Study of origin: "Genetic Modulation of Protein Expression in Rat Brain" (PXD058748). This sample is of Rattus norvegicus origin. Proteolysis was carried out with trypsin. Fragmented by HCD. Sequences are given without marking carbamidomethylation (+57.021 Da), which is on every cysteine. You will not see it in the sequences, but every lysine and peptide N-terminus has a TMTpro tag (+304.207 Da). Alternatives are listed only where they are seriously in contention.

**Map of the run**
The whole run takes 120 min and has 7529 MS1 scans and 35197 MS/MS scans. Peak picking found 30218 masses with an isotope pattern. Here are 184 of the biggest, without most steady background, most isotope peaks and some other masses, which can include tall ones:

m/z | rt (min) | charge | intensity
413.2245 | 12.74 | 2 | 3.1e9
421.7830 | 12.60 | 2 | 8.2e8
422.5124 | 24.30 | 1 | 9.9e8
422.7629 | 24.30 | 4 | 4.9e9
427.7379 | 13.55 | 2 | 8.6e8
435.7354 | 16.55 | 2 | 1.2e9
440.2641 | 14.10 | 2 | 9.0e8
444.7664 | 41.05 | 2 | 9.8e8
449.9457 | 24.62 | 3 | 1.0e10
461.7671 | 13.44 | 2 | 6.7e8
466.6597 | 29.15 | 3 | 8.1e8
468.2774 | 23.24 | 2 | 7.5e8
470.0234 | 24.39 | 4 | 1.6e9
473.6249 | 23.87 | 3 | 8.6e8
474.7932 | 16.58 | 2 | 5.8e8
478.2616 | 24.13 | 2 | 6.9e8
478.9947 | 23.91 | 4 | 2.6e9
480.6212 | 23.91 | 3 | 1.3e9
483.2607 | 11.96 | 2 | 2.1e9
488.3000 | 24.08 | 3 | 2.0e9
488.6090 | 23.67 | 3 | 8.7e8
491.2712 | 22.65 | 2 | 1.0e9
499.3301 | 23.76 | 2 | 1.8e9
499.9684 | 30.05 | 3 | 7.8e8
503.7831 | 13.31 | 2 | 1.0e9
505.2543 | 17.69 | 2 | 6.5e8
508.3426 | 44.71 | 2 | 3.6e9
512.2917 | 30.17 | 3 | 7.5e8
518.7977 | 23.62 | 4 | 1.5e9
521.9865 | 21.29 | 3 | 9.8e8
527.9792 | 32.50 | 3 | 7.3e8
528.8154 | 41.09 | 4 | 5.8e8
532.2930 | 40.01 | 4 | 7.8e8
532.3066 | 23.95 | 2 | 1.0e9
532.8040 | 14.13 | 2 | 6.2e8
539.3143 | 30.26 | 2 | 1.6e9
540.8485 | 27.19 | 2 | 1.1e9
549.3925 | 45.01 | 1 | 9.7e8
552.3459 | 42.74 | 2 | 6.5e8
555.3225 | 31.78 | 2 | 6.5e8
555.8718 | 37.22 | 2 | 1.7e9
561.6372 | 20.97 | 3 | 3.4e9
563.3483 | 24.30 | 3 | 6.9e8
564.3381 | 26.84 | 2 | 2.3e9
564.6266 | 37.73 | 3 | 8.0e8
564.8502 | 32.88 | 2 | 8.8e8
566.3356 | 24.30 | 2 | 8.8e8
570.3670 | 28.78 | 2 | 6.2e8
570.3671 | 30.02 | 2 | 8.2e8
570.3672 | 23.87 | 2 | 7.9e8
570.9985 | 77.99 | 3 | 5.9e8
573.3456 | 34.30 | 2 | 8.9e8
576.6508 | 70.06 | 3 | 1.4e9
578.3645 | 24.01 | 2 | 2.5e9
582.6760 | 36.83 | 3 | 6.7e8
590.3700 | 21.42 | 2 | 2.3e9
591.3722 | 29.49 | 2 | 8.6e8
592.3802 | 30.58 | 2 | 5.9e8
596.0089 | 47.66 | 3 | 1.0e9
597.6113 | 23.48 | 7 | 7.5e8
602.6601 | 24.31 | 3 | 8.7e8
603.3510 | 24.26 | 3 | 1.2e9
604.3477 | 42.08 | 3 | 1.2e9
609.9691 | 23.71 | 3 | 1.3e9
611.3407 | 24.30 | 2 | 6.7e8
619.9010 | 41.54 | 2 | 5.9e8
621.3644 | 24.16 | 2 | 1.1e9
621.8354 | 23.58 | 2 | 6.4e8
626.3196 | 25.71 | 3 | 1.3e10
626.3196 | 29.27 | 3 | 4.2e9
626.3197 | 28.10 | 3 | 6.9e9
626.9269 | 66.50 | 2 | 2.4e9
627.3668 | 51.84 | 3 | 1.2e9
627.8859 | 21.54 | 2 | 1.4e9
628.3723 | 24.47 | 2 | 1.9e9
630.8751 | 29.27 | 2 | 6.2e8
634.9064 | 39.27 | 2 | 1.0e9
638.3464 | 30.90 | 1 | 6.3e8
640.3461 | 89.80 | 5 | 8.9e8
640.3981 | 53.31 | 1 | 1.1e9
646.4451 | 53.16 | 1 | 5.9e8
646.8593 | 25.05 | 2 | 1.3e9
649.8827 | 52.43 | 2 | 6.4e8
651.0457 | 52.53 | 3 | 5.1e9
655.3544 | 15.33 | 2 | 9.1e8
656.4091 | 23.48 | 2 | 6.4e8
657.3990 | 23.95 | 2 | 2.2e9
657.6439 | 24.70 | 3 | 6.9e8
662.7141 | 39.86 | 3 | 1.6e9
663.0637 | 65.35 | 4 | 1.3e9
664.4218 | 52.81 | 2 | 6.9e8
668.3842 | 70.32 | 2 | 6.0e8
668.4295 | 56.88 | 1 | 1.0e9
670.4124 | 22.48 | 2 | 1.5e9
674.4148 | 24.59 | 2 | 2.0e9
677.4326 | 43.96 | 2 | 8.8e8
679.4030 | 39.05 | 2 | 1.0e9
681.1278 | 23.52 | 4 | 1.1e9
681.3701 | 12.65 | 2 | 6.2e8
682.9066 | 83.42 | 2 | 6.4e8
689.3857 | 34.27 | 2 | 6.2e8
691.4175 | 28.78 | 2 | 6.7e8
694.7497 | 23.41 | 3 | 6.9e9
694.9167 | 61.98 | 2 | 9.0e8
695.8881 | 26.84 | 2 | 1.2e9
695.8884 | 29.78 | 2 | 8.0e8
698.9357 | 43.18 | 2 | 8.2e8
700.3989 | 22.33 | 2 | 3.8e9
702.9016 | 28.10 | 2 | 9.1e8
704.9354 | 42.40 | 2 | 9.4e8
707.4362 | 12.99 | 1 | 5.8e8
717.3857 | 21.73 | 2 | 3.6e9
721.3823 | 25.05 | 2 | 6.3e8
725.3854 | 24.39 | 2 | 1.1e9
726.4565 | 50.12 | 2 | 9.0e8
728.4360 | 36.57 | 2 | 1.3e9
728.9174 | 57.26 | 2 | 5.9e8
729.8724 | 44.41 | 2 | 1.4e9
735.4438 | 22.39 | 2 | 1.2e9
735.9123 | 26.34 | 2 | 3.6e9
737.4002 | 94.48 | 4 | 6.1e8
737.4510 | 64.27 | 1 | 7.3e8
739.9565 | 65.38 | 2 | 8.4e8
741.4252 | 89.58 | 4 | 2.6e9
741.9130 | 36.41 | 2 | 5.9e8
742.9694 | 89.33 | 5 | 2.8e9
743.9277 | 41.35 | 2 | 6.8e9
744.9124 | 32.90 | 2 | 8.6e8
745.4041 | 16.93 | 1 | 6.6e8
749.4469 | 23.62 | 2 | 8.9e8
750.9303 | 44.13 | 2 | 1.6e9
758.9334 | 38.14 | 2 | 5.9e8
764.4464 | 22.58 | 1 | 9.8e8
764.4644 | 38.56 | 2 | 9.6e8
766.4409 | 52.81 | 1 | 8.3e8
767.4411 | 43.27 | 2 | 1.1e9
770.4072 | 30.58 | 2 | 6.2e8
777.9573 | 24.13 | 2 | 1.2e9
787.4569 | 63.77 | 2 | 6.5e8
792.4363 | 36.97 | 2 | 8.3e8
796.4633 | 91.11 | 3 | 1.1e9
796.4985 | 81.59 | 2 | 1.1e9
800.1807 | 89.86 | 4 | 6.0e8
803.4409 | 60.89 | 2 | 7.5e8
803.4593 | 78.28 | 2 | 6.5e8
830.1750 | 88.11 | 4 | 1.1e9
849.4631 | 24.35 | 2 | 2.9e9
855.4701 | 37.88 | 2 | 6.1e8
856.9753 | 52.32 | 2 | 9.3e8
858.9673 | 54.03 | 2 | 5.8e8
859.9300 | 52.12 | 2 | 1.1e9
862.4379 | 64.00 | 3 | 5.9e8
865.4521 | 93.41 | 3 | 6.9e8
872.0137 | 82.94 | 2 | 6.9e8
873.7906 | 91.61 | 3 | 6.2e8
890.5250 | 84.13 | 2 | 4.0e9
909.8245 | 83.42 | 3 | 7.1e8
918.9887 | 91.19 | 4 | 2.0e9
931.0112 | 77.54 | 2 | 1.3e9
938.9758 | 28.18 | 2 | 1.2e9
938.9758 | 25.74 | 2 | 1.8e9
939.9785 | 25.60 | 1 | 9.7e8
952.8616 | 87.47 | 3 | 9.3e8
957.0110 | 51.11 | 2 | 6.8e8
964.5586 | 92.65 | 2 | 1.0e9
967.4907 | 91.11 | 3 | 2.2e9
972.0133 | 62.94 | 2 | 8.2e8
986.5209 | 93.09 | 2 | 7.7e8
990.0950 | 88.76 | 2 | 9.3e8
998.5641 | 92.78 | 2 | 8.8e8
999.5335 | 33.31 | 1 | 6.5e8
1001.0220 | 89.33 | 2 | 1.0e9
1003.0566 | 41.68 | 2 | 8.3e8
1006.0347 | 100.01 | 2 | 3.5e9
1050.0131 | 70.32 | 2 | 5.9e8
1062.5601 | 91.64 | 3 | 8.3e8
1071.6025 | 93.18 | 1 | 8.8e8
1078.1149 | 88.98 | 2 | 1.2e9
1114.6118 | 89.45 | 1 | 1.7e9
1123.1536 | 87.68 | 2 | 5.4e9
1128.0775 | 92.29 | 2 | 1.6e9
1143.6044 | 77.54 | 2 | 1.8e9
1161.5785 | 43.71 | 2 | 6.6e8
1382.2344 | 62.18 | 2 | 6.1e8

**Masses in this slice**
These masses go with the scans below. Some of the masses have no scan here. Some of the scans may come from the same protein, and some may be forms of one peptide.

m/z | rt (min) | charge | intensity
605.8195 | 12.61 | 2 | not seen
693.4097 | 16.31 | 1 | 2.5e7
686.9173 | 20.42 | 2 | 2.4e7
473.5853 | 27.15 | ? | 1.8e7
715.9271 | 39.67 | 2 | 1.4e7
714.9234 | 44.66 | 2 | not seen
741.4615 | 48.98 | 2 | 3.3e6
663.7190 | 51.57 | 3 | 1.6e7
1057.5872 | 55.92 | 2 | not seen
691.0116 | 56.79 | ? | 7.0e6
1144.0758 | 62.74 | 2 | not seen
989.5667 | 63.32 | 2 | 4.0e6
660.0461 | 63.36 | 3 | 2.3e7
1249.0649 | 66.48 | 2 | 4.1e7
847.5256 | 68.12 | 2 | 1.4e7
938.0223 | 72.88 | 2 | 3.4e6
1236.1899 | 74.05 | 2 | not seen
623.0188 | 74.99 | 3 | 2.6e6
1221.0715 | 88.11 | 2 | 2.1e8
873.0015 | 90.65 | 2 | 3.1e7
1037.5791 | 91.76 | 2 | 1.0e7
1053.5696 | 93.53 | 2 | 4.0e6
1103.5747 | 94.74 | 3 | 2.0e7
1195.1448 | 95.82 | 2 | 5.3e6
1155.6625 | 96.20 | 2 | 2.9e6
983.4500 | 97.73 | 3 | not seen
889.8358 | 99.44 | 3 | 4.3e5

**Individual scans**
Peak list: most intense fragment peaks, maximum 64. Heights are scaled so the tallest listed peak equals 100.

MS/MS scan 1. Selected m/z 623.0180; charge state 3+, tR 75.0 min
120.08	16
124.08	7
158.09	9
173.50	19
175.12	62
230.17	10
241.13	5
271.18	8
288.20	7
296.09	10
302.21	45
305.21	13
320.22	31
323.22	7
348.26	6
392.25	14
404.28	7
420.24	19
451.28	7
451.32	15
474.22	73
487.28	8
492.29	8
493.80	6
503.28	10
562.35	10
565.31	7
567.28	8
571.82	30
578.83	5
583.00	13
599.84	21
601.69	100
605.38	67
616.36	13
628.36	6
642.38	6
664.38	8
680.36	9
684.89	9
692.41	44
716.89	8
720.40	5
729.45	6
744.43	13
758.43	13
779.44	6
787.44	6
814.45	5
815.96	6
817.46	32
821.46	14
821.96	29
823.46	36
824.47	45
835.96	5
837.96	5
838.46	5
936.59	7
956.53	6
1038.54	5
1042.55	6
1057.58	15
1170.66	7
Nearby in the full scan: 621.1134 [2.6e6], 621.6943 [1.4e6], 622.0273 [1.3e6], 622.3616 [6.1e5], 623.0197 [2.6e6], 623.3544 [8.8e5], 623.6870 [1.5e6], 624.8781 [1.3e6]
Matches:
- DM[Oxidation]IITRPDIGFLR [confident]
From: Clavesin-1 (Clvs1, A6JFQ6)
Fragment ions:
601.69,precursor-64(3+)
605.38,y5
175.12,y1
817.46,y7
420.24,b1
120.08,immonium F
1057.58,y9-17
392.25,a1
305.21,intact tag
616.36,b3-64
503.28,b2-64
680.36,b3
158.09,y1-17
271.18,y2-17
487.28,y8(2+)
492.29,y4
716.89,b10(2+)
567.28,b2
1170.66,y10-17
288.20,y2
729.45,b4-64
642.38,y11-17(2+)
956.53,y8-17
838.46,b12-17(2+)
720.40,y6
837.96,b12-18(2+)

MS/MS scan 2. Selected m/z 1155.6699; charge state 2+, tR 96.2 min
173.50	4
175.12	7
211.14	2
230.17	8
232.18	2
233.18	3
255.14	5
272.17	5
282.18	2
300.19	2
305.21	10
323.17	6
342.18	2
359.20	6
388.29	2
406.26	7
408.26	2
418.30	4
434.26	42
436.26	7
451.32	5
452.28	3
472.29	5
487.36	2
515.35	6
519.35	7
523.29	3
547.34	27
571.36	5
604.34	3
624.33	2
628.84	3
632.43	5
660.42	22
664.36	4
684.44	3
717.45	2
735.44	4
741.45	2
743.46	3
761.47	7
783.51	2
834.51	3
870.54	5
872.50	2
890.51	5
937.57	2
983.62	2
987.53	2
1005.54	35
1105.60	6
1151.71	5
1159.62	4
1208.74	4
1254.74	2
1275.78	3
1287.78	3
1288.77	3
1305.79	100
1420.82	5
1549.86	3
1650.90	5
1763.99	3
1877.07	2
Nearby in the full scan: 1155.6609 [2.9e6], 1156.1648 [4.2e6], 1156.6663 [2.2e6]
Matches:
- ELLTEDPGPAISVLVLSPR [confident]
From: Cullin-9 (Cul9, A0A0G2K652)
Fragment ions:
1305.79,y13
434.26,b1
1005.54,b6
547.34,b2
660.42,b3
305.21,intact tag
436.26,internal PGPAI
761.47,b4
175.12,y1
519.35,a2
406.26,a1
323.17,internal PGPA
359.20,y3
1151.71,y11
255.14,y2-17
1650.90,y16
870.54,y8
890.51,b5
272.17,y2
632.43,a3
1420.82,y14
571.36,y5
472.29,y4
1159.62,b8
1208.74,y12
1288.77,y13-17
1287.78,y13-18
743.46,b4-18
523.29,internal PGPAIS
1763.99,y17
1549.86,y15
684.44,y6
872.50,b5-18
342.18,y3-17
987.53,b6-18
983.62,y9
282.18,internal PAI
783.51,y7
300.19,internal ISV
1877.07,y18

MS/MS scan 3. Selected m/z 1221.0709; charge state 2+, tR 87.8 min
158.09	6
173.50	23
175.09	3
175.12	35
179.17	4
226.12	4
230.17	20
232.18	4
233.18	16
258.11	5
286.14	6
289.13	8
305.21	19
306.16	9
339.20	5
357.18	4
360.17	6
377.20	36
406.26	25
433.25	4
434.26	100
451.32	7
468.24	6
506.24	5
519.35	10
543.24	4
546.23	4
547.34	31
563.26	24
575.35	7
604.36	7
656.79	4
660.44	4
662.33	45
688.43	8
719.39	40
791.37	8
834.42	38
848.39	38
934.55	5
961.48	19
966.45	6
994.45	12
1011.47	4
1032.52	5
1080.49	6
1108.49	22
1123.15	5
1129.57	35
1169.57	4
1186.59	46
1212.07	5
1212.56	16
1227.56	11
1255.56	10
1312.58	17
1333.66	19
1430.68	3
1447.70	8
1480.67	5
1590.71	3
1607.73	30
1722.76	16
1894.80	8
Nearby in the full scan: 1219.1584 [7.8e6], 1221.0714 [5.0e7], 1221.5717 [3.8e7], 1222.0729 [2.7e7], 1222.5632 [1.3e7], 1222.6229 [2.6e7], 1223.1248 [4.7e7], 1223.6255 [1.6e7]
Matches:
- ELGDDCNFGPALGEVGEAMR [confident]
From: Endophilin-A1 (Sh3gl2, O35179)
Fragment ions:
434.26,b1
1186.59,y12
662.33,y6
719.39,b4
834.42,b5
848.39,y8
377.20,y3
175.12,y1
1129.57,y11
547.34,b2
1607.73,y15
406.26,a1
563.26,y5
1108.49,b7
961.48,y9
305.21,intact tag
1333.66,y13
1312.58,b9
1212.56,precursor-17(2+)
1722.76,y16
994.45,b6
1227.56,a8
519.35,a2
1255.56,b8
306.16,y2
1447.70,y14
791.37,y7
289.13,y2-17
1894.80,y18
604.36,b3
966.45,a6
158.09,y1-17
360.17,y3-17
1080.49,a7
286.14,internal LGD
468.24,internal PALGE
258.11,internal GEA
339.20,internal GPAL
506.24,y4
1480.67,b11
1032.52,y10
1212.07,precursor-18(2+)
546.23,y5-17
357.18,internal VGEA
226.12,internal GPA
1169.57,y12-17
1590.71,y15-17
1430.68,y14-17

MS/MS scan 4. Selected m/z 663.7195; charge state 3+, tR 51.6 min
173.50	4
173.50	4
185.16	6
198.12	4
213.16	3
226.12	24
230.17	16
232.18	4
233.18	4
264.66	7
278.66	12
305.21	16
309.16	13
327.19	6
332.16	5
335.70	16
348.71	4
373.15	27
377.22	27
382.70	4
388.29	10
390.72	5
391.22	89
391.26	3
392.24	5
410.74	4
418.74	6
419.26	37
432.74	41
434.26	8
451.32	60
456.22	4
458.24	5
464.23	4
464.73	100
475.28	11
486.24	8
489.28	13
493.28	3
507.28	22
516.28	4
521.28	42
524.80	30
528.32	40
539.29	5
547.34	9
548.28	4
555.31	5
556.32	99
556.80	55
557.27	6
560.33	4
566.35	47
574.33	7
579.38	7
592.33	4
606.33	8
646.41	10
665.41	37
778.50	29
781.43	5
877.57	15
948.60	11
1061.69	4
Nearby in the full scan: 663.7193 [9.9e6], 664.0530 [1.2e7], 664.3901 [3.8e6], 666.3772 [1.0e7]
Matches:
- NHPQM[Oxidation]IAVLVDK [confident]
From: Nuclear cap-binding protein subunit 1 (Ncbp1, Q56A27)
Fragment ions:
464.73,b5(2+)
556.32,b2
391.22,b4(2+)
451.32,y1
556.80,b7(2+)
566.35,y2
521.28,b6(2+)
528.32,a2
419.26,b1
665.41,y3
778.50,y4
373.15,internal PQM[Oxidation]
226.12,internal PQ
305.21,intact tag
877.57,y5
278.66,b2(2+)
948.60,y6
486.24,internal PQM[Oxidation]I
606.33,b8(2+)
327.19,b3(2+)
557.27,internal PQM[Oxidation]IA
185.16,internal VL-28
332.16,internal M[Oxidation]IA
781.43,b4
539.29,b2-17
382.70,b4-17(2+)
198.12,internal PQ-28
1061.69,y7
456.22,b5-17(2+)
548.28,b7-17(2+)
213.16,internal VL
391.26,a1

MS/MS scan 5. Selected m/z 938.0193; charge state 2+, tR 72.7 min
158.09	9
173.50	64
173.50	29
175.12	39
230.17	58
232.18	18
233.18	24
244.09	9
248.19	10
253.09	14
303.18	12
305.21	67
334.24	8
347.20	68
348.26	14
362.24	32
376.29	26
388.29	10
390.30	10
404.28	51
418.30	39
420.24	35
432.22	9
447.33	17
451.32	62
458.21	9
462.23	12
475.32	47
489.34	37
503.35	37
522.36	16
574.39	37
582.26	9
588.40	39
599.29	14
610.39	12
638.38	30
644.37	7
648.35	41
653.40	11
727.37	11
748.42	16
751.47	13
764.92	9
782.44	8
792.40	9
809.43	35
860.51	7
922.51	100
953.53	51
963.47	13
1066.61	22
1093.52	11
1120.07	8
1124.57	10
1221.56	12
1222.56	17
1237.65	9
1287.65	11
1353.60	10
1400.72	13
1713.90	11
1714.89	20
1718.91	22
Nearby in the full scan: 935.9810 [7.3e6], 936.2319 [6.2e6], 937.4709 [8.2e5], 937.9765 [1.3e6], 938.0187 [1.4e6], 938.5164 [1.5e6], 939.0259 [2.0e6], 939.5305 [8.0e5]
Matches:
- GLYLSDIPLHDATR [confident]
From: Guanylate cyclase soluble subunit beta-1 (Gucy1b1, P20595)
Fragment ions:
922.51,y8
347.20,y3
305.21,intact tag
953.53,b6
475.32,b2
175.12,y1
809.43,y7
362.24,b1
638.38,b3
1066.61,b7
447.33,a2
599.29,y5
751.47,b4
1400.72,y12
462.23,y4
610.39,a3
1124.57,y10
158.09,y1-17
792.40,y7-17
1237.65,y11
582.26,y5-17
764.92,b11(2+)
334.24,a1
Another precursor seems to contribute: DLDWEEEMAK (2+), giving y1 451.32, y2 522.36, b3 648.35, y3 653.40, y4 782.44, b5 963.47, b7 1221.56

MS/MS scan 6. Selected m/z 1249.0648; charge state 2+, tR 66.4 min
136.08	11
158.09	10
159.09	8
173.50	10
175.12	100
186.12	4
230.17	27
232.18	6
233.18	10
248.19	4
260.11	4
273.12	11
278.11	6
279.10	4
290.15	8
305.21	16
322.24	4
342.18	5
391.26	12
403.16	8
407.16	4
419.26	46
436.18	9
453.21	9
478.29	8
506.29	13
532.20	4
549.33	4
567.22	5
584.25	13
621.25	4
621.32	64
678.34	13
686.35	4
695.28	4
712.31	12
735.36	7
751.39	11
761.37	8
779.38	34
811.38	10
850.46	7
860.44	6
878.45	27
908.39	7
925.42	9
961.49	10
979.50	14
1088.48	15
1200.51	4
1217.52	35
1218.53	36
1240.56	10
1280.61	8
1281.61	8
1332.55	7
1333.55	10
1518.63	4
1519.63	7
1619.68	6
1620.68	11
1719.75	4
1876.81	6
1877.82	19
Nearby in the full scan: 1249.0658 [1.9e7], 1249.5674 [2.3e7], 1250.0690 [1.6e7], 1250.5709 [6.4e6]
Matches:
- NSDGTVTWDEYNVQMYDR [confident]
From: Reticulocalbin-2 (Rcn2, Q62703)
Fragment ions:
175.12,y1
621.32,b3
419.26,b1
1218.53,y9 M+1
1217.52,y9
779.38,b5
878.45,b6
305.21,intact tag
1088.48,y8
979.50,b7
506.29,b2
584.25,y4
678.34,b4
391.26,a1
712.31,y5
1620.68,y12 M+1
273.12,y2-17
751.39,a5
136.08,immonium Y
158.09,y1-17
811.38,y6
1333.55,y10 M+1
1240.56,precursor-17(2+)
961.49,b7-18
925.42,y7
453.21,y3
436.18,y3-17
1281.61,b9 M+1
1280.61,b9
478.29,a2
403.16,internal TWD
159.09,immonium W
290.15,y2
761.37,b5-18
1519.63,y11 M+1
850.46,a6
908.39,y7-17
1332.55,y10
860.44,b6-18
1876.81,y15
278.11,internal YN
1619.68,y12
342.18,internal NVQ
567.22,y4-17
695.28,y5-17
1518.63,y11
532.20,internal TWDE
407.16,internal EYN
260.11,internal QM
279.10,internal YD

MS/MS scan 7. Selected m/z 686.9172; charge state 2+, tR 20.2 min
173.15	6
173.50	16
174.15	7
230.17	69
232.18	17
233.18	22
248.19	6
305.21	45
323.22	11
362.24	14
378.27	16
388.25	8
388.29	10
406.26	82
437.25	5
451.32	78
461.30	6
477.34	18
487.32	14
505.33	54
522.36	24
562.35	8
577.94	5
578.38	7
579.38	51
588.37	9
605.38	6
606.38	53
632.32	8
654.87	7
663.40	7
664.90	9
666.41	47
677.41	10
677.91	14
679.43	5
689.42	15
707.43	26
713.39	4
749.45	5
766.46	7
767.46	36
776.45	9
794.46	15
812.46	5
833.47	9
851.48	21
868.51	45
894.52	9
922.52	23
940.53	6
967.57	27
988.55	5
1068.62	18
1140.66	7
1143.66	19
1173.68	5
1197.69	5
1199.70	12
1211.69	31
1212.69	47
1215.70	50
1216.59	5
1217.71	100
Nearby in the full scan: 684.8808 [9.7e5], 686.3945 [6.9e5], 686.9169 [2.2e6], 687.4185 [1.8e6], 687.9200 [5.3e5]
Matches:
- TVTTSGAK [confident]
From: Arf-GAP with GTPase, ANK repeat and PH domain-containing protein 2 (Agap2, Q8CGU4)
Fragment ions:
406.26,b1
451.32,y1
505.33,b2
606.38,b3
579.38,y3
666.41,y4
305.21,intact tag
868.51,y6
767.46,y5
967.57,y7
707.43,b4
522.36,y2
922.52,b7
851.48,b6
477.34,a2
378.27,a1
794.46,b5
689.42,b4-18
677.91,precursor-18(2+)
487.32,b2-18
833.47,b6-18
776.45,b5-18
588.37,b3-18
894.52,a7
562.35,y3-17
578.38,a3
766.46,a5
749.45,y5-18
679.43,a4

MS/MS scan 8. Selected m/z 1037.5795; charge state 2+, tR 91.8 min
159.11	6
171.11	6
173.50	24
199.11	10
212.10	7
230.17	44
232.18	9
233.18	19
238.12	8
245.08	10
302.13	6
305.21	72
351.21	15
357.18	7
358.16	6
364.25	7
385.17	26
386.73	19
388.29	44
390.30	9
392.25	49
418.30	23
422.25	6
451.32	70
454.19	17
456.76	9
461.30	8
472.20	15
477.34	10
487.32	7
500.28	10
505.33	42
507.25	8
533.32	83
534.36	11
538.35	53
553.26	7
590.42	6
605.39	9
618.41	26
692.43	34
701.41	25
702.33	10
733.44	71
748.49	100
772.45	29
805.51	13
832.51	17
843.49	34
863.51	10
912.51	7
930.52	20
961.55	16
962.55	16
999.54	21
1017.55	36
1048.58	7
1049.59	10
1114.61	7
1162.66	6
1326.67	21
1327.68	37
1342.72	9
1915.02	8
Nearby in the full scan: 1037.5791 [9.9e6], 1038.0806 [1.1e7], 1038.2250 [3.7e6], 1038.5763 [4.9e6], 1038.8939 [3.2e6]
Matches:
- SLLDVESYDPLSK [confident]
From: Kelch repeat and BTB (POZ) domain containing 3 (Predicted), isoform CRA_a (Kbtbd3, A6KQJ4)
Fragment ions:
748.49,y4
305.21,intact tag
733.44,b4
451.32,y1
538.35,y2
392.25,b1
505.33,b2
618.41,b3
1326.67,b9
832.51,b5
962.55,b6 M+1
961.55,b6
863.51,y5
477.34,a2
487.32,b2-18
364.25,a1
1048.58,b7
590.42,a3

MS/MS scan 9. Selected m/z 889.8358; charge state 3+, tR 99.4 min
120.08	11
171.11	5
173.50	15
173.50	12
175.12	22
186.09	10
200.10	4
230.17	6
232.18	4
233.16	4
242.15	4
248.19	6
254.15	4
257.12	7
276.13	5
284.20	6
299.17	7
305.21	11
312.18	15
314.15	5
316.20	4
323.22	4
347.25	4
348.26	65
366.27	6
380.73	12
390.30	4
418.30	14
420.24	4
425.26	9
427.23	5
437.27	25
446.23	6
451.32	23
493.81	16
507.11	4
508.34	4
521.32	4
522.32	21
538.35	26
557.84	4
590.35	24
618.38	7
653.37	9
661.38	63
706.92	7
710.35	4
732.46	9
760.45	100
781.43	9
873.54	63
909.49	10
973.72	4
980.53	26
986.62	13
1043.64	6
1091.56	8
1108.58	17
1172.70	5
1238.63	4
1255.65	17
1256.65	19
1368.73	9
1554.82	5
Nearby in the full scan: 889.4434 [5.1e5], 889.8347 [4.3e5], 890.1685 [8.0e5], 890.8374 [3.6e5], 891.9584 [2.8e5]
Matches:
- LGDAVILGAGQLFQAQQDLLHR [confident]
From: Nucleoporin 160 (Nup160, D3ZBL6)
Fragment ions:
760.45,b5
873.54,b6
661.38,b4
538.35,y4
980.53,y8
590.35,b3
175.12,y1
1256.65,y10 M+1
1108.58,y9
1255.65,y10
312.18,y2
418.30,b1
986.62,b7
120.08,immonium F
305.21,intact tag
909.49,y7
186.09,internal GQ
732.46,a5
1368.73,y11
653.37,y5
425.26,y3
781.43,y6
1091.56,y9-17
299.17,internal GQL
257.12,internal QQ
284.20,internal AVI
1043.64,b8
171.11,internal AV
276.13,internal FQ
314.15,internal GAGQ
390.30,a1
200.10,internal QA
1238.63,y10-17
521.32,y4-17
242.15,internal QL

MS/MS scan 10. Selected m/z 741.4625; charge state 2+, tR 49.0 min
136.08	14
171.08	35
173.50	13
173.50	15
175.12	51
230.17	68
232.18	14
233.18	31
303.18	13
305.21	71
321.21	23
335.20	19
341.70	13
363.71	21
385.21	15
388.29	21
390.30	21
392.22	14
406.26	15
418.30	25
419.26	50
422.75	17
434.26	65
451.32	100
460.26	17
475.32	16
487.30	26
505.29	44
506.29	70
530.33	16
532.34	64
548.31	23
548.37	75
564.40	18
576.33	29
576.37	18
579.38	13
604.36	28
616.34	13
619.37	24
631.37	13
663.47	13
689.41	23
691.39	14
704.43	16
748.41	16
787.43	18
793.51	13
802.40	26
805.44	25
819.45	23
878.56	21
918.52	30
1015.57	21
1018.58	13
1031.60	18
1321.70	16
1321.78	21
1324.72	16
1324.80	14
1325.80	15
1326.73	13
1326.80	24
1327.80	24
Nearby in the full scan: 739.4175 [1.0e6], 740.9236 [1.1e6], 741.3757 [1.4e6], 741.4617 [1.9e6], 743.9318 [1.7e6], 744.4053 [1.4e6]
Matches:
- EAVSQVLK [confident]
From: Transcription factor SOX-9 (Sox9, F1LYL9)
Fragment ions:
451.32,y1
305.21,intact tag
434.26,b1
505.29,b2
918.52,b6
604.36,b3
819.45,b5
878.56,y5
576.37,a3
1031.60,b7
564.40,y2
406.26,a1
691.39,b4
663.47,y3

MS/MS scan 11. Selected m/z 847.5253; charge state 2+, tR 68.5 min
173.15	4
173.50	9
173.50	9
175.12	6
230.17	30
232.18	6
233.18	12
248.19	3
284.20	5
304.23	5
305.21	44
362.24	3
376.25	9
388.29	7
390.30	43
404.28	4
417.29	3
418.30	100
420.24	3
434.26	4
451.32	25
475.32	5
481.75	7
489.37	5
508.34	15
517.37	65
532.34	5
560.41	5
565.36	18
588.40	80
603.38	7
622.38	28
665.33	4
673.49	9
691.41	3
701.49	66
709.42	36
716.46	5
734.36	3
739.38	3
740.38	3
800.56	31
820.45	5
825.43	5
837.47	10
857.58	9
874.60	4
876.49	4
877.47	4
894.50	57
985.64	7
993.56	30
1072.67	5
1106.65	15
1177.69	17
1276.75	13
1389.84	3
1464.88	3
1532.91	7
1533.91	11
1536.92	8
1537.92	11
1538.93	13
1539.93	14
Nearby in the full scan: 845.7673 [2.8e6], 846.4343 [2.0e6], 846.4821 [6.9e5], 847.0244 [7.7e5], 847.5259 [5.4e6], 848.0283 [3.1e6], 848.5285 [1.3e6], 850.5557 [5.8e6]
Matches:
- IVALVGQSGGGK [confident]
From: Mitochondrial potassium channel ATP-binding subunit (Abcb8, Q5RKI8)
Fragment ions:
418.30,b1
588.40,b3
701.49,b4
517.37,b2
894.50,y7
305.21,intact tag
390.30,a1
709.42,y5
800.56,b5
993.56,y8
622.38,y4
451.32,y1
565.36,y3
1177.69,y10
508.34,y2
1106.65,y9
1276.75,y11
837.47,y6
673.49,a4
857.58,b6
985.64,b7
489.37,a2
560.41,a3
1072.67,b8
284.20,internal VAL
820.45,y6-17
877.47,y7-17
876.49,y7-18
691.41,y5-18

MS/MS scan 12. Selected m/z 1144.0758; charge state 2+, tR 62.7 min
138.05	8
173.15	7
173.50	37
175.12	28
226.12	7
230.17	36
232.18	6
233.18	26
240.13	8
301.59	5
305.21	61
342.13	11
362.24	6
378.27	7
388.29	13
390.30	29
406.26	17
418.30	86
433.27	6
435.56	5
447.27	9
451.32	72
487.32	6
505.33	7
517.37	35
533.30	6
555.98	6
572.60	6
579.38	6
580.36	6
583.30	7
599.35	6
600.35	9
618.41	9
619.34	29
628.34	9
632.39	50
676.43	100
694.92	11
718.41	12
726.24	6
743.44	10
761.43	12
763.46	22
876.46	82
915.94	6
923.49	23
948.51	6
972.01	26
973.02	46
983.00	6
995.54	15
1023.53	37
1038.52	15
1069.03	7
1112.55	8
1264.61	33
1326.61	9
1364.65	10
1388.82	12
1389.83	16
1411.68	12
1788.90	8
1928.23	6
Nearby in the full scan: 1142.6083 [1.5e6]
Matches:
- LVDEDFPEDCSPQK [confident]
From: RAB7A interacting MON1-CCZ1 complex subunit 1 (Rimoc1, A0A0G2JVL5)
Fragment ions:
676.43,y3
418.30,b1
876.46,b5
451.32,y1
305.21,intact tag
632.39,b3
1023.53,b6
517.37,b2
1264.61,y8
390.30,a1
923.49,y5
763.46,y4
995.54,a6
1038.52,y6
761.43,b4
1411.68,y9
342.13,internal PED
1364.65,b9
226.12,internal PQ
579.38,y2

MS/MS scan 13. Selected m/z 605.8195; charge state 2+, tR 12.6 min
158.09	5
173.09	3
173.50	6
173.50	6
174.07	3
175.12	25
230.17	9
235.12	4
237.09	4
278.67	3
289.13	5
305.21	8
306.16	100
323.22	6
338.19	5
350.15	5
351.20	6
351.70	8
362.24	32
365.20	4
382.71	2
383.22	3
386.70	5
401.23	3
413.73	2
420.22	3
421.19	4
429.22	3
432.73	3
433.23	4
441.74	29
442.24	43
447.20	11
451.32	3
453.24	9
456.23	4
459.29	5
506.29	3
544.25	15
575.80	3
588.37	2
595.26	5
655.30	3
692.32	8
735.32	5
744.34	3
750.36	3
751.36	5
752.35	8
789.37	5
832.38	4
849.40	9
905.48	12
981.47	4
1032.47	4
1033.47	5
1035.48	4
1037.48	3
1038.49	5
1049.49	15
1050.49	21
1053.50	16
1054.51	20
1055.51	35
Matches:
- GPPPHDMR [confident]
From: Cleavage stimulation factor subunit 2 (Cstf2, A0A8J8XR33)
Fragment ions:
306.16,y2
362.24,b1
175.12,y1
544.25,internal PPPHD
905.48,b6
447.20,internal PPHD
849.40,y7
453.24,b6(2+)
305.21,intact tag
752.35,y6
735.32,y6-17
289.13,y2-17
459.29,b2
350.15,internal PHD
158.09,y1-17
832.38,y7-17
421.19,y3
429.22,internal PPPH
655.30,y5

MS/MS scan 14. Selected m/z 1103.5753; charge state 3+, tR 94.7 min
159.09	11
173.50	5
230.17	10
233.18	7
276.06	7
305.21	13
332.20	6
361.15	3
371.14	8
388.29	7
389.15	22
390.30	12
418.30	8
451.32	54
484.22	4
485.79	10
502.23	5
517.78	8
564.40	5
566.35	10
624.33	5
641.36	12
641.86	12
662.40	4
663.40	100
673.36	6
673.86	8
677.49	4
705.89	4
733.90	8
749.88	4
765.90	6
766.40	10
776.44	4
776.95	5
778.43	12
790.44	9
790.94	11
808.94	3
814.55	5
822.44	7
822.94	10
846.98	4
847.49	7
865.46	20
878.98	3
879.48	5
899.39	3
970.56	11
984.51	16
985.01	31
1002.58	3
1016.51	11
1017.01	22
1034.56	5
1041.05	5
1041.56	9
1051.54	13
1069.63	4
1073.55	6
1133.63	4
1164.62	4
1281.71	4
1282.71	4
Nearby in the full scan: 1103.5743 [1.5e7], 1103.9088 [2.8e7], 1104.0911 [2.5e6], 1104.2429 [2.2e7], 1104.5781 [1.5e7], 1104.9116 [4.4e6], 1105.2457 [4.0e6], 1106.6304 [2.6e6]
Matches:
- IM[Oxidation]RPTDVPDQGLLCDLLWSDPDK [confident]
From: Serine/threonine-protein phosphatase PP1-gamma catalytic subunit (Ppp1cc, P63088) (or a close relative)
Fragment ions:
663.40,y3
451.32,y1
389.15,internal LCD
1017.01,b15(2+) M+1
865.46,y5
1051.54,y6
305.21,intact tag
390.30,a1
778.43,y4
970.56,b6-64
1016.51,b15(2+)
159.09,immonium W
822.94,b12(2+) M+1
766.40,b11(2+) M+1
566.35,y2
517.78,b6(2+)
673.86,b9(2+) M+1
418.30,b1
276.06,internal CD
822.44,b12(2+)
765.90,b11(2+)
673.36,b9(2+)
332.20,y3(2+)
879.48,b13(2+) M+1
1034.56,b6
502.23,internal LLCD
624.33,internal PDQGLL
1133.63,b7
1069.63,b7-64
1282.71,b9-64 M+1
1164.62,y7
1281.71,b9-64
878.98,b13(2+)

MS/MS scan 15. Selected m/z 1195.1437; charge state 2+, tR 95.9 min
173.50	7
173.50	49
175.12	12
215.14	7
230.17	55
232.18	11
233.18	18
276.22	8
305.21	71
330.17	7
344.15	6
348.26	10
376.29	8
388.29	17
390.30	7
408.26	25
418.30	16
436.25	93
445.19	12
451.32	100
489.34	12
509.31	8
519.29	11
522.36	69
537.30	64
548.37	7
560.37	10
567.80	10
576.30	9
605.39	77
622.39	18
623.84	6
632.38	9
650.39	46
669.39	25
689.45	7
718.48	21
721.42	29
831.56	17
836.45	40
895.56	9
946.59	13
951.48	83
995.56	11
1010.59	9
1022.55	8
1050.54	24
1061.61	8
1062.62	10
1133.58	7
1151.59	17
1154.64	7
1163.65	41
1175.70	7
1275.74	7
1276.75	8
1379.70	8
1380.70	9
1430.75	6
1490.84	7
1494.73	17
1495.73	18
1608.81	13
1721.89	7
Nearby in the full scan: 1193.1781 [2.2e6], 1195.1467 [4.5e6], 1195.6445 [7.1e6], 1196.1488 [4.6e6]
Matches:
- MTLADDVTLDDLIM[Oxidation]AK [confident]
From: 26S proteasome regulatory subunit 4 (Psmc1, P62193)
Fragment ions:
451.32,y1
436.25,b1
951.48,b6
605.39,y3-64
305.21,intact tag
522.36,y2
537.30,b2
650.39,b3
836.45,b5
721.42,b4
408.26,a1
669.39,y3
1050.54,b7
718.48,y4-64
1495.73,b11 M+1
622.39,a3
1494.73,b11
831.56,y5-64
1151.59,b8
946.59,y6-64
445.19,internal TLDD
519.29,b2-18
1062.62,y7-64 M+1
632.38,b3-18
1380.70,b10 M+1
895.56,y5
1010.59,y6
509.31,a2
1061.61,y7-64
1379.70,b10
1276.75,y9-64 M+1
1022.55,a7
215.14,internal TL
1275.74,y9-64
1721.89,y13-18
1133.58,b8-18
330.17,internal TLD
344.15,internal LDD

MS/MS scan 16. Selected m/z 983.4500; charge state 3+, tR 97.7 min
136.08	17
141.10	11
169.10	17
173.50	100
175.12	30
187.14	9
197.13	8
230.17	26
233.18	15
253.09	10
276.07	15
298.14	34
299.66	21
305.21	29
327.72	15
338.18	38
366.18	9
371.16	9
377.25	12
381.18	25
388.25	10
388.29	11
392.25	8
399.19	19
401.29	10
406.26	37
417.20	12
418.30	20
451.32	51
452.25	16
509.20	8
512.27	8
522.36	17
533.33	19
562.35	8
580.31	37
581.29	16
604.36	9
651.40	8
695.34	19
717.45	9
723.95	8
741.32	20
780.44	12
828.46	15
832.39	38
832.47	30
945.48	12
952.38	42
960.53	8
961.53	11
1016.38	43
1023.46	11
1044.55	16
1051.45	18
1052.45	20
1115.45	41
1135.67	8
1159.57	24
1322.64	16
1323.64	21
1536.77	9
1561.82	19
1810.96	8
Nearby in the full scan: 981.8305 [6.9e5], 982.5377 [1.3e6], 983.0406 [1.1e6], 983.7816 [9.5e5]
Matches:
- M[Oxidation]ECCDVPAETLYDVLHDIEYR [confident]
From: StAR-related lipid transfer domain containing 10 (Stard10, Q5BJN1)
Fragment ions:
1016.38,b5
952.38,b5-64
1115.45,b6
338.18,y2
832.39,y6
580.31,y4
298.14,internal PAE
175.12,y1
305.21,intact tag
1159.57,y9
1323.64,y10 M+1
741.32,b3
1052.45,b6-64 M+1
695.34,y5
399.19,internal PAET
1051.45,b6-64
136.08,immonium Y
581.29,b2
1044.55,y8
452.25,b1
1322.64,y10
945.48,y7
366.18,internal LHD
1536.77,y12
512.27,internal PAETL

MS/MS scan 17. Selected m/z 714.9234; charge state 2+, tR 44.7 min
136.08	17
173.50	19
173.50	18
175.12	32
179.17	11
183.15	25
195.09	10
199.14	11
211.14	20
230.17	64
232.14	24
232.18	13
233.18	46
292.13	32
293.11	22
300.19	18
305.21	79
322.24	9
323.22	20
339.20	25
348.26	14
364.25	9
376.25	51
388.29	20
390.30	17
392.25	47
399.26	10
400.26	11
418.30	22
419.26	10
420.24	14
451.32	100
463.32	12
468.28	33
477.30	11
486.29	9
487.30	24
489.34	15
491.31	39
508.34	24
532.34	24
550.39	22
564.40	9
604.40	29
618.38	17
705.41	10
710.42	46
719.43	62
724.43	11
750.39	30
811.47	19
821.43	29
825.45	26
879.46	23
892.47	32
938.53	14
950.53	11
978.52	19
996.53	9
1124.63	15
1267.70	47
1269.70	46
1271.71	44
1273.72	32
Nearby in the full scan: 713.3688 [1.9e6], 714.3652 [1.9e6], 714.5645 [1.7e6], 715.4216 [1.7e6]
Matches:
- SVIDCVK [confident]
From: CST complex subunit CTC1 (Ctc1, A0A8I6AE77)
Fragment ions:
451.32,y1
305.21,intact tag
719.43,b4
392.25,b1
710.42,y3
491.31,b2
604.40,b3
825.45,y4
879.46,b5
550.39,y2
978.52,b6
938.53,y5
463.32,a2
950.53,a6
364.25,a1

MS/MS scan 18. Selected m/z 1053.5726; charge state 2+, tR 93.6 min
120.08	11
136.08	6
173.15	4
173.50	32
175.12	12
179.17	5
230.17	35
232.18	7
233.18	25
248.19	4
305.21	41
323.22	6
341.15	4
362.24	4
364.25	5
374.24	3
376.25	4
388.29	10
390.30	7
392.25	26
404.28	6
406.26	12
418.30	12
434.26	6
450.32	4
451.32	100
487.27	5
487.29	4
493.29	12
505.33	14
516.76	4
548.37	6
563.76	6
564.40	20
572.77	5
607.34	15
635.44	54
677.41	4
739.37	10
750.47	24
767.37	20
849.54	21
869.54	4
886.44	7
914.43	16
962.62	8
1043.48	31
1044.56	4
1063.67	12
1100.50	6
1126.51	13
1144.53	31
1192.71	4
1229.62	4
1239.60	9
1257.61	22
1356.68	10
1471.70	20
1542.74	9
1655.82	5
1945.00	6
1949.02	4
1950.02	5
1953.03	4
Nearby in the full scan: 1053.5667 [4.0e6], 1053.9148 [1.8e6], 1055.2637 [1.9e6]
Matches:
- STNCFETIVDAIK [confident]
From: Kelch repeat and BTB (POZ) domain containing 3 (Predicted), isoform CRA_a (Kbtbd3, A6KQJ4)
Fragment ions:
451.32,y1
635.44,y3
305.21,intact tag
1043.48,b6
1144.53,b7
392.25,b1
750.47,y4
1257.61,b8
849.54,y5
1471.70,b10
564.40,y2
767.37,b4
914.43,b5
607.34,b3
1126.51,b7-18
1063.67,y7
493.29,b2
120.08,immonium F
1356.68,b9
739.37,a4
1542.74,b11
1239.60,b8-18
962.62,y6
886.44,a5
364.25,a1
1655.82,b12
1229.62,a8
1192.71,y8
1044.56,precursor-18(2+)

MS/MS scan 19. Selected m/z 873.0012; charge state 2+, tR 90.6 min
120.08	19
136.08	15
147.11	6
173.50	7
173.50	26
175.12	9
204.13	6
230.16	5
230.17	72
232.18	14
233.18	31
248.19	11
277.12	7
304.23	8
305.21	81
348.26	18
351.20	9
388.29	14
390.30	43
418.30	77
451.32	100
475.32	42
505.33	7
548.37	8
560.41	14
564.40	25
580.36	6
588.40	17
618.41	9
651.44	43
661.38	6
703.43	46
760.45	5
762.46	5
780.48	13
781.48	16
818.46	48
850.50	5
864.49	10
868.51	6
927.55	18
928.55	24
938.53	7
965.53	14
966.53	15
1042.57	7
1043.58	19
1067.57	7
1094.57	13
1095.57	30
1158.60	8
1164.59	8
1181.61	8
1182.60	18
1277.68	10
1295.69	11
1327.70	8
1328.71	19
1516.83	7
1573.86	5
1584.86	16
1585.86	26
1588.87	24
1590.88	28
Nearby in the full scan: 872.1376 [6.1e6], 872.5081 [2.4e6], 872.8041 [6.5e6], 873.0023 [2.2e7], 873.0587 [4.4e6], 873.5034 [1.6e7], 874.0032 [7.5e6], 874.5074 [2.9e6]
Matches:
- LGLDDFESLK [confident]
From: non-specific serine/threonine protein kinase (Stk38l, A0ABK0LVI7)
Fragment ions:
451.32,y1
305.21,intact tag
418.30,b1
818.46,b5
703.43,b4
390.30,a1
651.44,y3
475.32,b2
564.40,y2
120.08,immonium F
927.55,y5
588.40,b3
966.53,b6 M+1
965.53,b6
560.41,a3
1094.57,b7
780.48,y4
864.49,precursor-17(2+)
1327.70,y9
1181.61,b8
277.12,internal FE
1042.57,y6
762.46,y4-18

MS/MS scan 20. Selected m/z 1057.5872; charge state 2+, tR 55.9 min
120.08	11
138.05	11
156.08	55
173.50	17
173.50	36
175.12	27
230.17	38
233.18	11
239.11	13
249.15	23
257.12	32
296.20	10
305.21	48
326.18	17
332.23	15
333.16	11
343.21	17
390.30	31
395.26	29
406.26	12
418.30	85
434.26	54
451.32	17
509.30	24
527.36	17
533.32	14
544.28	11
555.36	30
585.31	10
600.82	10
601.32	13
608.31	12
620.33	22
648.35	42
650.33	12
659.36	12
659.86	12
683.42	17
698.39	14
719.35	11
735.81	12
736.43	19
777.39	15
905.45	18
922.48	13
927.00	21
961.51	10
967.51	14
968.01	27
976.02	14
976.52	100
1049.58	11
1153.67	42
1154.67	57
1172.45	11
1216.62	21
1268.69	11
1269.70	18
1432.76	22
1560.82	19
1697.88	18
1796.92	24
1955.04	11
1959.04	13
Matches:
- LHQYDGSIVVIQNPAR [confident]
From: Cell adhesion molecule 4 (Cadm4, Q1WIM1)
Fragment ions:
418.30,b1
1154.67,y11 M+1
305.21,intact tag
1153.67,y11
390.30,a1
555.36,b2
175.12,y1
326.18,y3-17
683.42,b3
527.36,a2
343.21,y3
698.39,y6
601.32,b8-18(2+) M+1
659.86,b9(2+) M+1
659.36,b9(2+)
1268.69,y12
585.31,y5
961.51,b5
600.82,b8-18(2+)

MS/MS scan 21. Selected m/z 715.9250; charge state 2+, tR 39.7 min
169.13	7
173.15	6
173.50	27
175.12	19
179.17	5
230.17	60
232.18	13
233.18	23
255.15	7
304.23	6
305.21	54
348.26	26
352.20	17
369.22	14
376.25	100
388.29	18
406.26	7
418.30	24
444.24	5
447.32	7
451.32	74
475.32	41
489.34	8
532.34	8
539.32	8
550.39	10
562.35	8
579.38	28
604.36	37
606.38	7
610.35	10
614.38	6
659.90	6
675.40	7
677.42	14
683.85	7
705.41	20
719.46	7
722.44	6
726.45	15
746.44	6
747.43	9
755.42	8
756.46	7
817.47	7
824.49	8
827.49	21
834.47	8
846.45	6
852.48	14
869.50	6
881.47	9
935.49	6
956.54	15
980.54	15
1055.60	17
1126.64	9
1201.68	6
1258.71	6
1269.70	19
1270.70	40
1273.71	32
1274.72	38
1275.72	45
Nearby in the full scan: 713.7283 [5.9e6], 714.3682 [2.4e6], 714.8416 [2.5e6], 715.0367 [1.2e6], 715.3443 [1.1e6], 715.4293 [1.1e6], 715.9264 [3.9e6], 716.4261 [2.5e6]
Matches:
- AVETFQK [confident]
From: DnaJ homolog subfamily C member 12 (Dnajc12, Q925T0)
Fragment ions:
376.25,b1
451.32,y1
305.21,intact tag
475.32,b2
604.36,b3
579.38,y2
348.26,a1
827.49,y4
705.41,b4
1055.60,y6
980.54,b6
726.45,y3
956.54,y5
852.48,b5
677.42,a4
824.49,a5
562.35,y2-17
834.47,b5-18
447.32,a2

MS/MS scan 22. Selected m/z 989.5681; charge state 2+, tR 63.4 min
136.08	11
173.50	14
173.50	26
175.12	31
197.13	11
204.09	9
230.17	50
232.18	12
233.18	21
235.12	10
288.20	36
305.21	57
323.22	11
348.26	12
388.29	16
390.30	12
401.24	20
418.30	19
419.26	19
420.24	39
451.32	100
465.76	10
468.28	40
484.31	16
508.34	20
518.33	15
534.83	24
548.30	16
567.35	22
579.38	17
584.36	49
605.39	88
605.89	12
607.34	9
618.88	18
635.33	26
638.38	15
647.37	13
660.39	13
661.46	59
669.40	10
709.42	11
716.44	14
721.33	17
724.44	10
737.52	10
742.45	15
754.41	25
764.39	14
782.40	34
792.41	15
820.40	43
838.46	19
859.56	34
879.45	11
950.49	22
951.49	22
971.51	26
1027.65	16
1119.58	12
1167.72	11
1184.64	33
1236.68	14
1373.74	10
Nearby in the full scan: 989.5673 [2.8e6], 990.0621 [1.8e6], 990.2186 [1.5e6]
Matches:
- YVAAELGLDHPGK [confident]
From: Uridine phosphorylase (Upp1, Q499V1)
Fragment ions:
451.32,y1
605.39,y3
305.21,intact tag
468.28,b1
567.35,b2
508.34,y2
838.46,b5
742.45,y4
638.38,b3
1236.68,b9
709.42,b4
136.08,immonium Y
1373.74,b10
724.44,y4-18
Another precursor seems to contribute: DQSFPAPAPTPLK (2+), giving b2 548.30, b3 635.33, y3 661.46, b4 782.40, y5 859.56, b5 879.45, b6 950.49, y7 1027.65

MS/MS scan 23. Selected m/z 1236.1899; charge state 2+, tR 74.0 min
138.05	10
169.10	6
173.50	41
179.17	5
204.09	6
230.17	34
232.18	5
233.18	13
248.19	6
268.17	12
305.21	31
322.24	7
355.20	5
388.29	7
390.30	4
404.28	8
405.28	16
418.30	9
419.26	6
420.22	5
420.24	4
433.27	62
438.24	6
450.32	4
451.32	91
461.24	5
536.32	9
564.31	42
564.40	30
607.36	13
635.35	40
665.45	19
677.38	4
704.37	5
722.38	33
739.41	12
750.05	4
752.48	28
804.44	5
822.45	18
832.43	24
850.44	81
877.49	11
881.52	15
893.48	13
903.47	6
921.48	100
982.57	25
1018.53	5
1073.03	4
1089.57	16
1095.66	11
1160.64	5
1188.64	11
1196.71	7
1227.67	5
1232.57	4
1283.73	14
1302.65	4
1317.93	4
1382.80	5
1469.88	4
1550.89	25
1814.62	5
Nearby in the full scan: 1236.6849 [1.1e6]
Matches:
- QMASQAPAVSTLTESTLK [confident]
From: Nucleoporin 214 (Nup214, D4ACK1)
Fragment ions:
921.48,b6
451.32,y1
850.44,b5
433.27,b1
564.31,b2
635.35,b3
722.38,b4
305.21,intact tag
564.40,y2
752.48,y4
982.57,y6
1550.89,y12
832.43,b5-18
665.45,y3
822.45,a5
405.28,a1
1089.57,b8
881.52,y5
1283.73,y9
607.36,a3
893.48,a6
268.17,internal PAV
1095.66,y7
1188.64,b9
536.32,a2
1196.71,y8
169.10,internal AP
903.47,b6-18
1227.67,precursor-17(2+)
355.20,internal PAVS
1160.64,a9
704.37,b4-18
1382.80,y10
1018.53,b7

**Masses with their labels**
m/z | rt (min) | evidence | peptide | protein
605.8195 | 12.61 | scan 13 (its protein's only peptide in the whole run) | GPPPHDMR | Cstf2 (rests on one peptide)
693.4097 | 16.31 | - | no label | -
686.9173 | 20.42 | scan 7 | TVTTSGAK | Agap2
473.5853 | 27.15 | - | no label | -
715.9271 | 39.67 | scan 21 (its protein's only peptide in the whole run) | AVETFQK | Dnajc12 (rests on one peptide)
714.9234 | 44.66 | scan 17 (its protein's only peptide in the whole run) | SVIDCVK | Ctc1 (rests on one peptide)
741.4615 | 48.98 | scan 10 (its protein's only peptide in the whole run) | EAVSQVLK | Sox9 (rests on one peptide)
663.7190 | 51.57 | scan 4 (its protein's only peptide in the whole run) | NHPQM[Oxidation]IAVLVDK | Ncbp1 (rests on one peptide)
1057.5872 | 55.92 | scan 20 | LHQYDGSIVVIQNPAR | Cadm4
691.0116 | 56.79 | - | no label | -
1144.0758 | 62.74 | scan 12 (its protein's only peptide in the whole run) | LVDEDFPEDCSPQK | Rimoc1 (rests on one peptide)
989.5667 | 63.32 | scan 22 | YVAAELGLDHPGK | Upp1
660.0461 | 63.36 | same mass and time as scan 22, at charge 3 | YVAAELGLDHPGK | Upp1
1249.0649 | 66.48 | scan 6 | NSDGTVTWDEYNVQMYDR | Rcn2
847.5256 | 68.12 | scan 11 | IVALVGQSGGGK | Abcb8
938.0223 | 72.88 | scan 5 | GLYLSDIPLHDATR | Gucy1b1
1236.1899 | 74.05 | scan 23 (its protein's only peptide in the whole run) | QMASQAPAVSTLTESTLK | Nup214 (rests on one peptide)
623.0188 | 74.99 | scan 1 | DM[Oxidation]IITRPDIGFLR | Clvs1
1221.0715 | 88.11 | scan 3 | ELGDDCNFGPALGEVGEAMR | Sh3gl2
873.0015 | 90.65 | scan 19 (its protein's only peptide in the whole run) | LGLDDFESLK | Stk38l (rests on one peptide)
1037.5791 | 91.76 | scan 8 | SLLDVESYDPLSK | Kbtbd3
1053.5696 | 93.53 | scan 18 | STNCFETIVDAIK | Kbtbd3
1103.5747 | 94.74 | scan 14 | IM[Oxidation]RPTDVPDQGLLCDLLWSDPDK | Ppp1cc (or a close relative)
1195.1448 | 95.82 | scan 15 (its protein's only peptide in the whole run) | MTLADDVTLDDLIM[Oxidation]AK | Psmc1 (rests on one peptide)
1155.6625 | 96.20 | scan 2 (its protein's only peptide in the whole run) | ELLTEDPGPAISVLVLSPR | Cul9 (rests on one peptide)
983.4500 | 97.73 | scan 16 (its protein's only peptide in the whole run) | M[Oxidation]ECCDVPAETLYDVLHDIEYR | Stard10 (rests on one peptide)
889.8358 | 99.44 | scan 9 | LGDAVILGAGQLFQAQQDLLHR | Nup160

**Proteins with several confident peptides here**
- Scans 8 and 18: 2 peptides of Kelch repeat and BTB (POZ) domain containing 3 (Predicted), isoform CRA_a (Kbtbd3, A6KQJ4). These scans cover residues 260-272 and 416-428 of its 607 residues.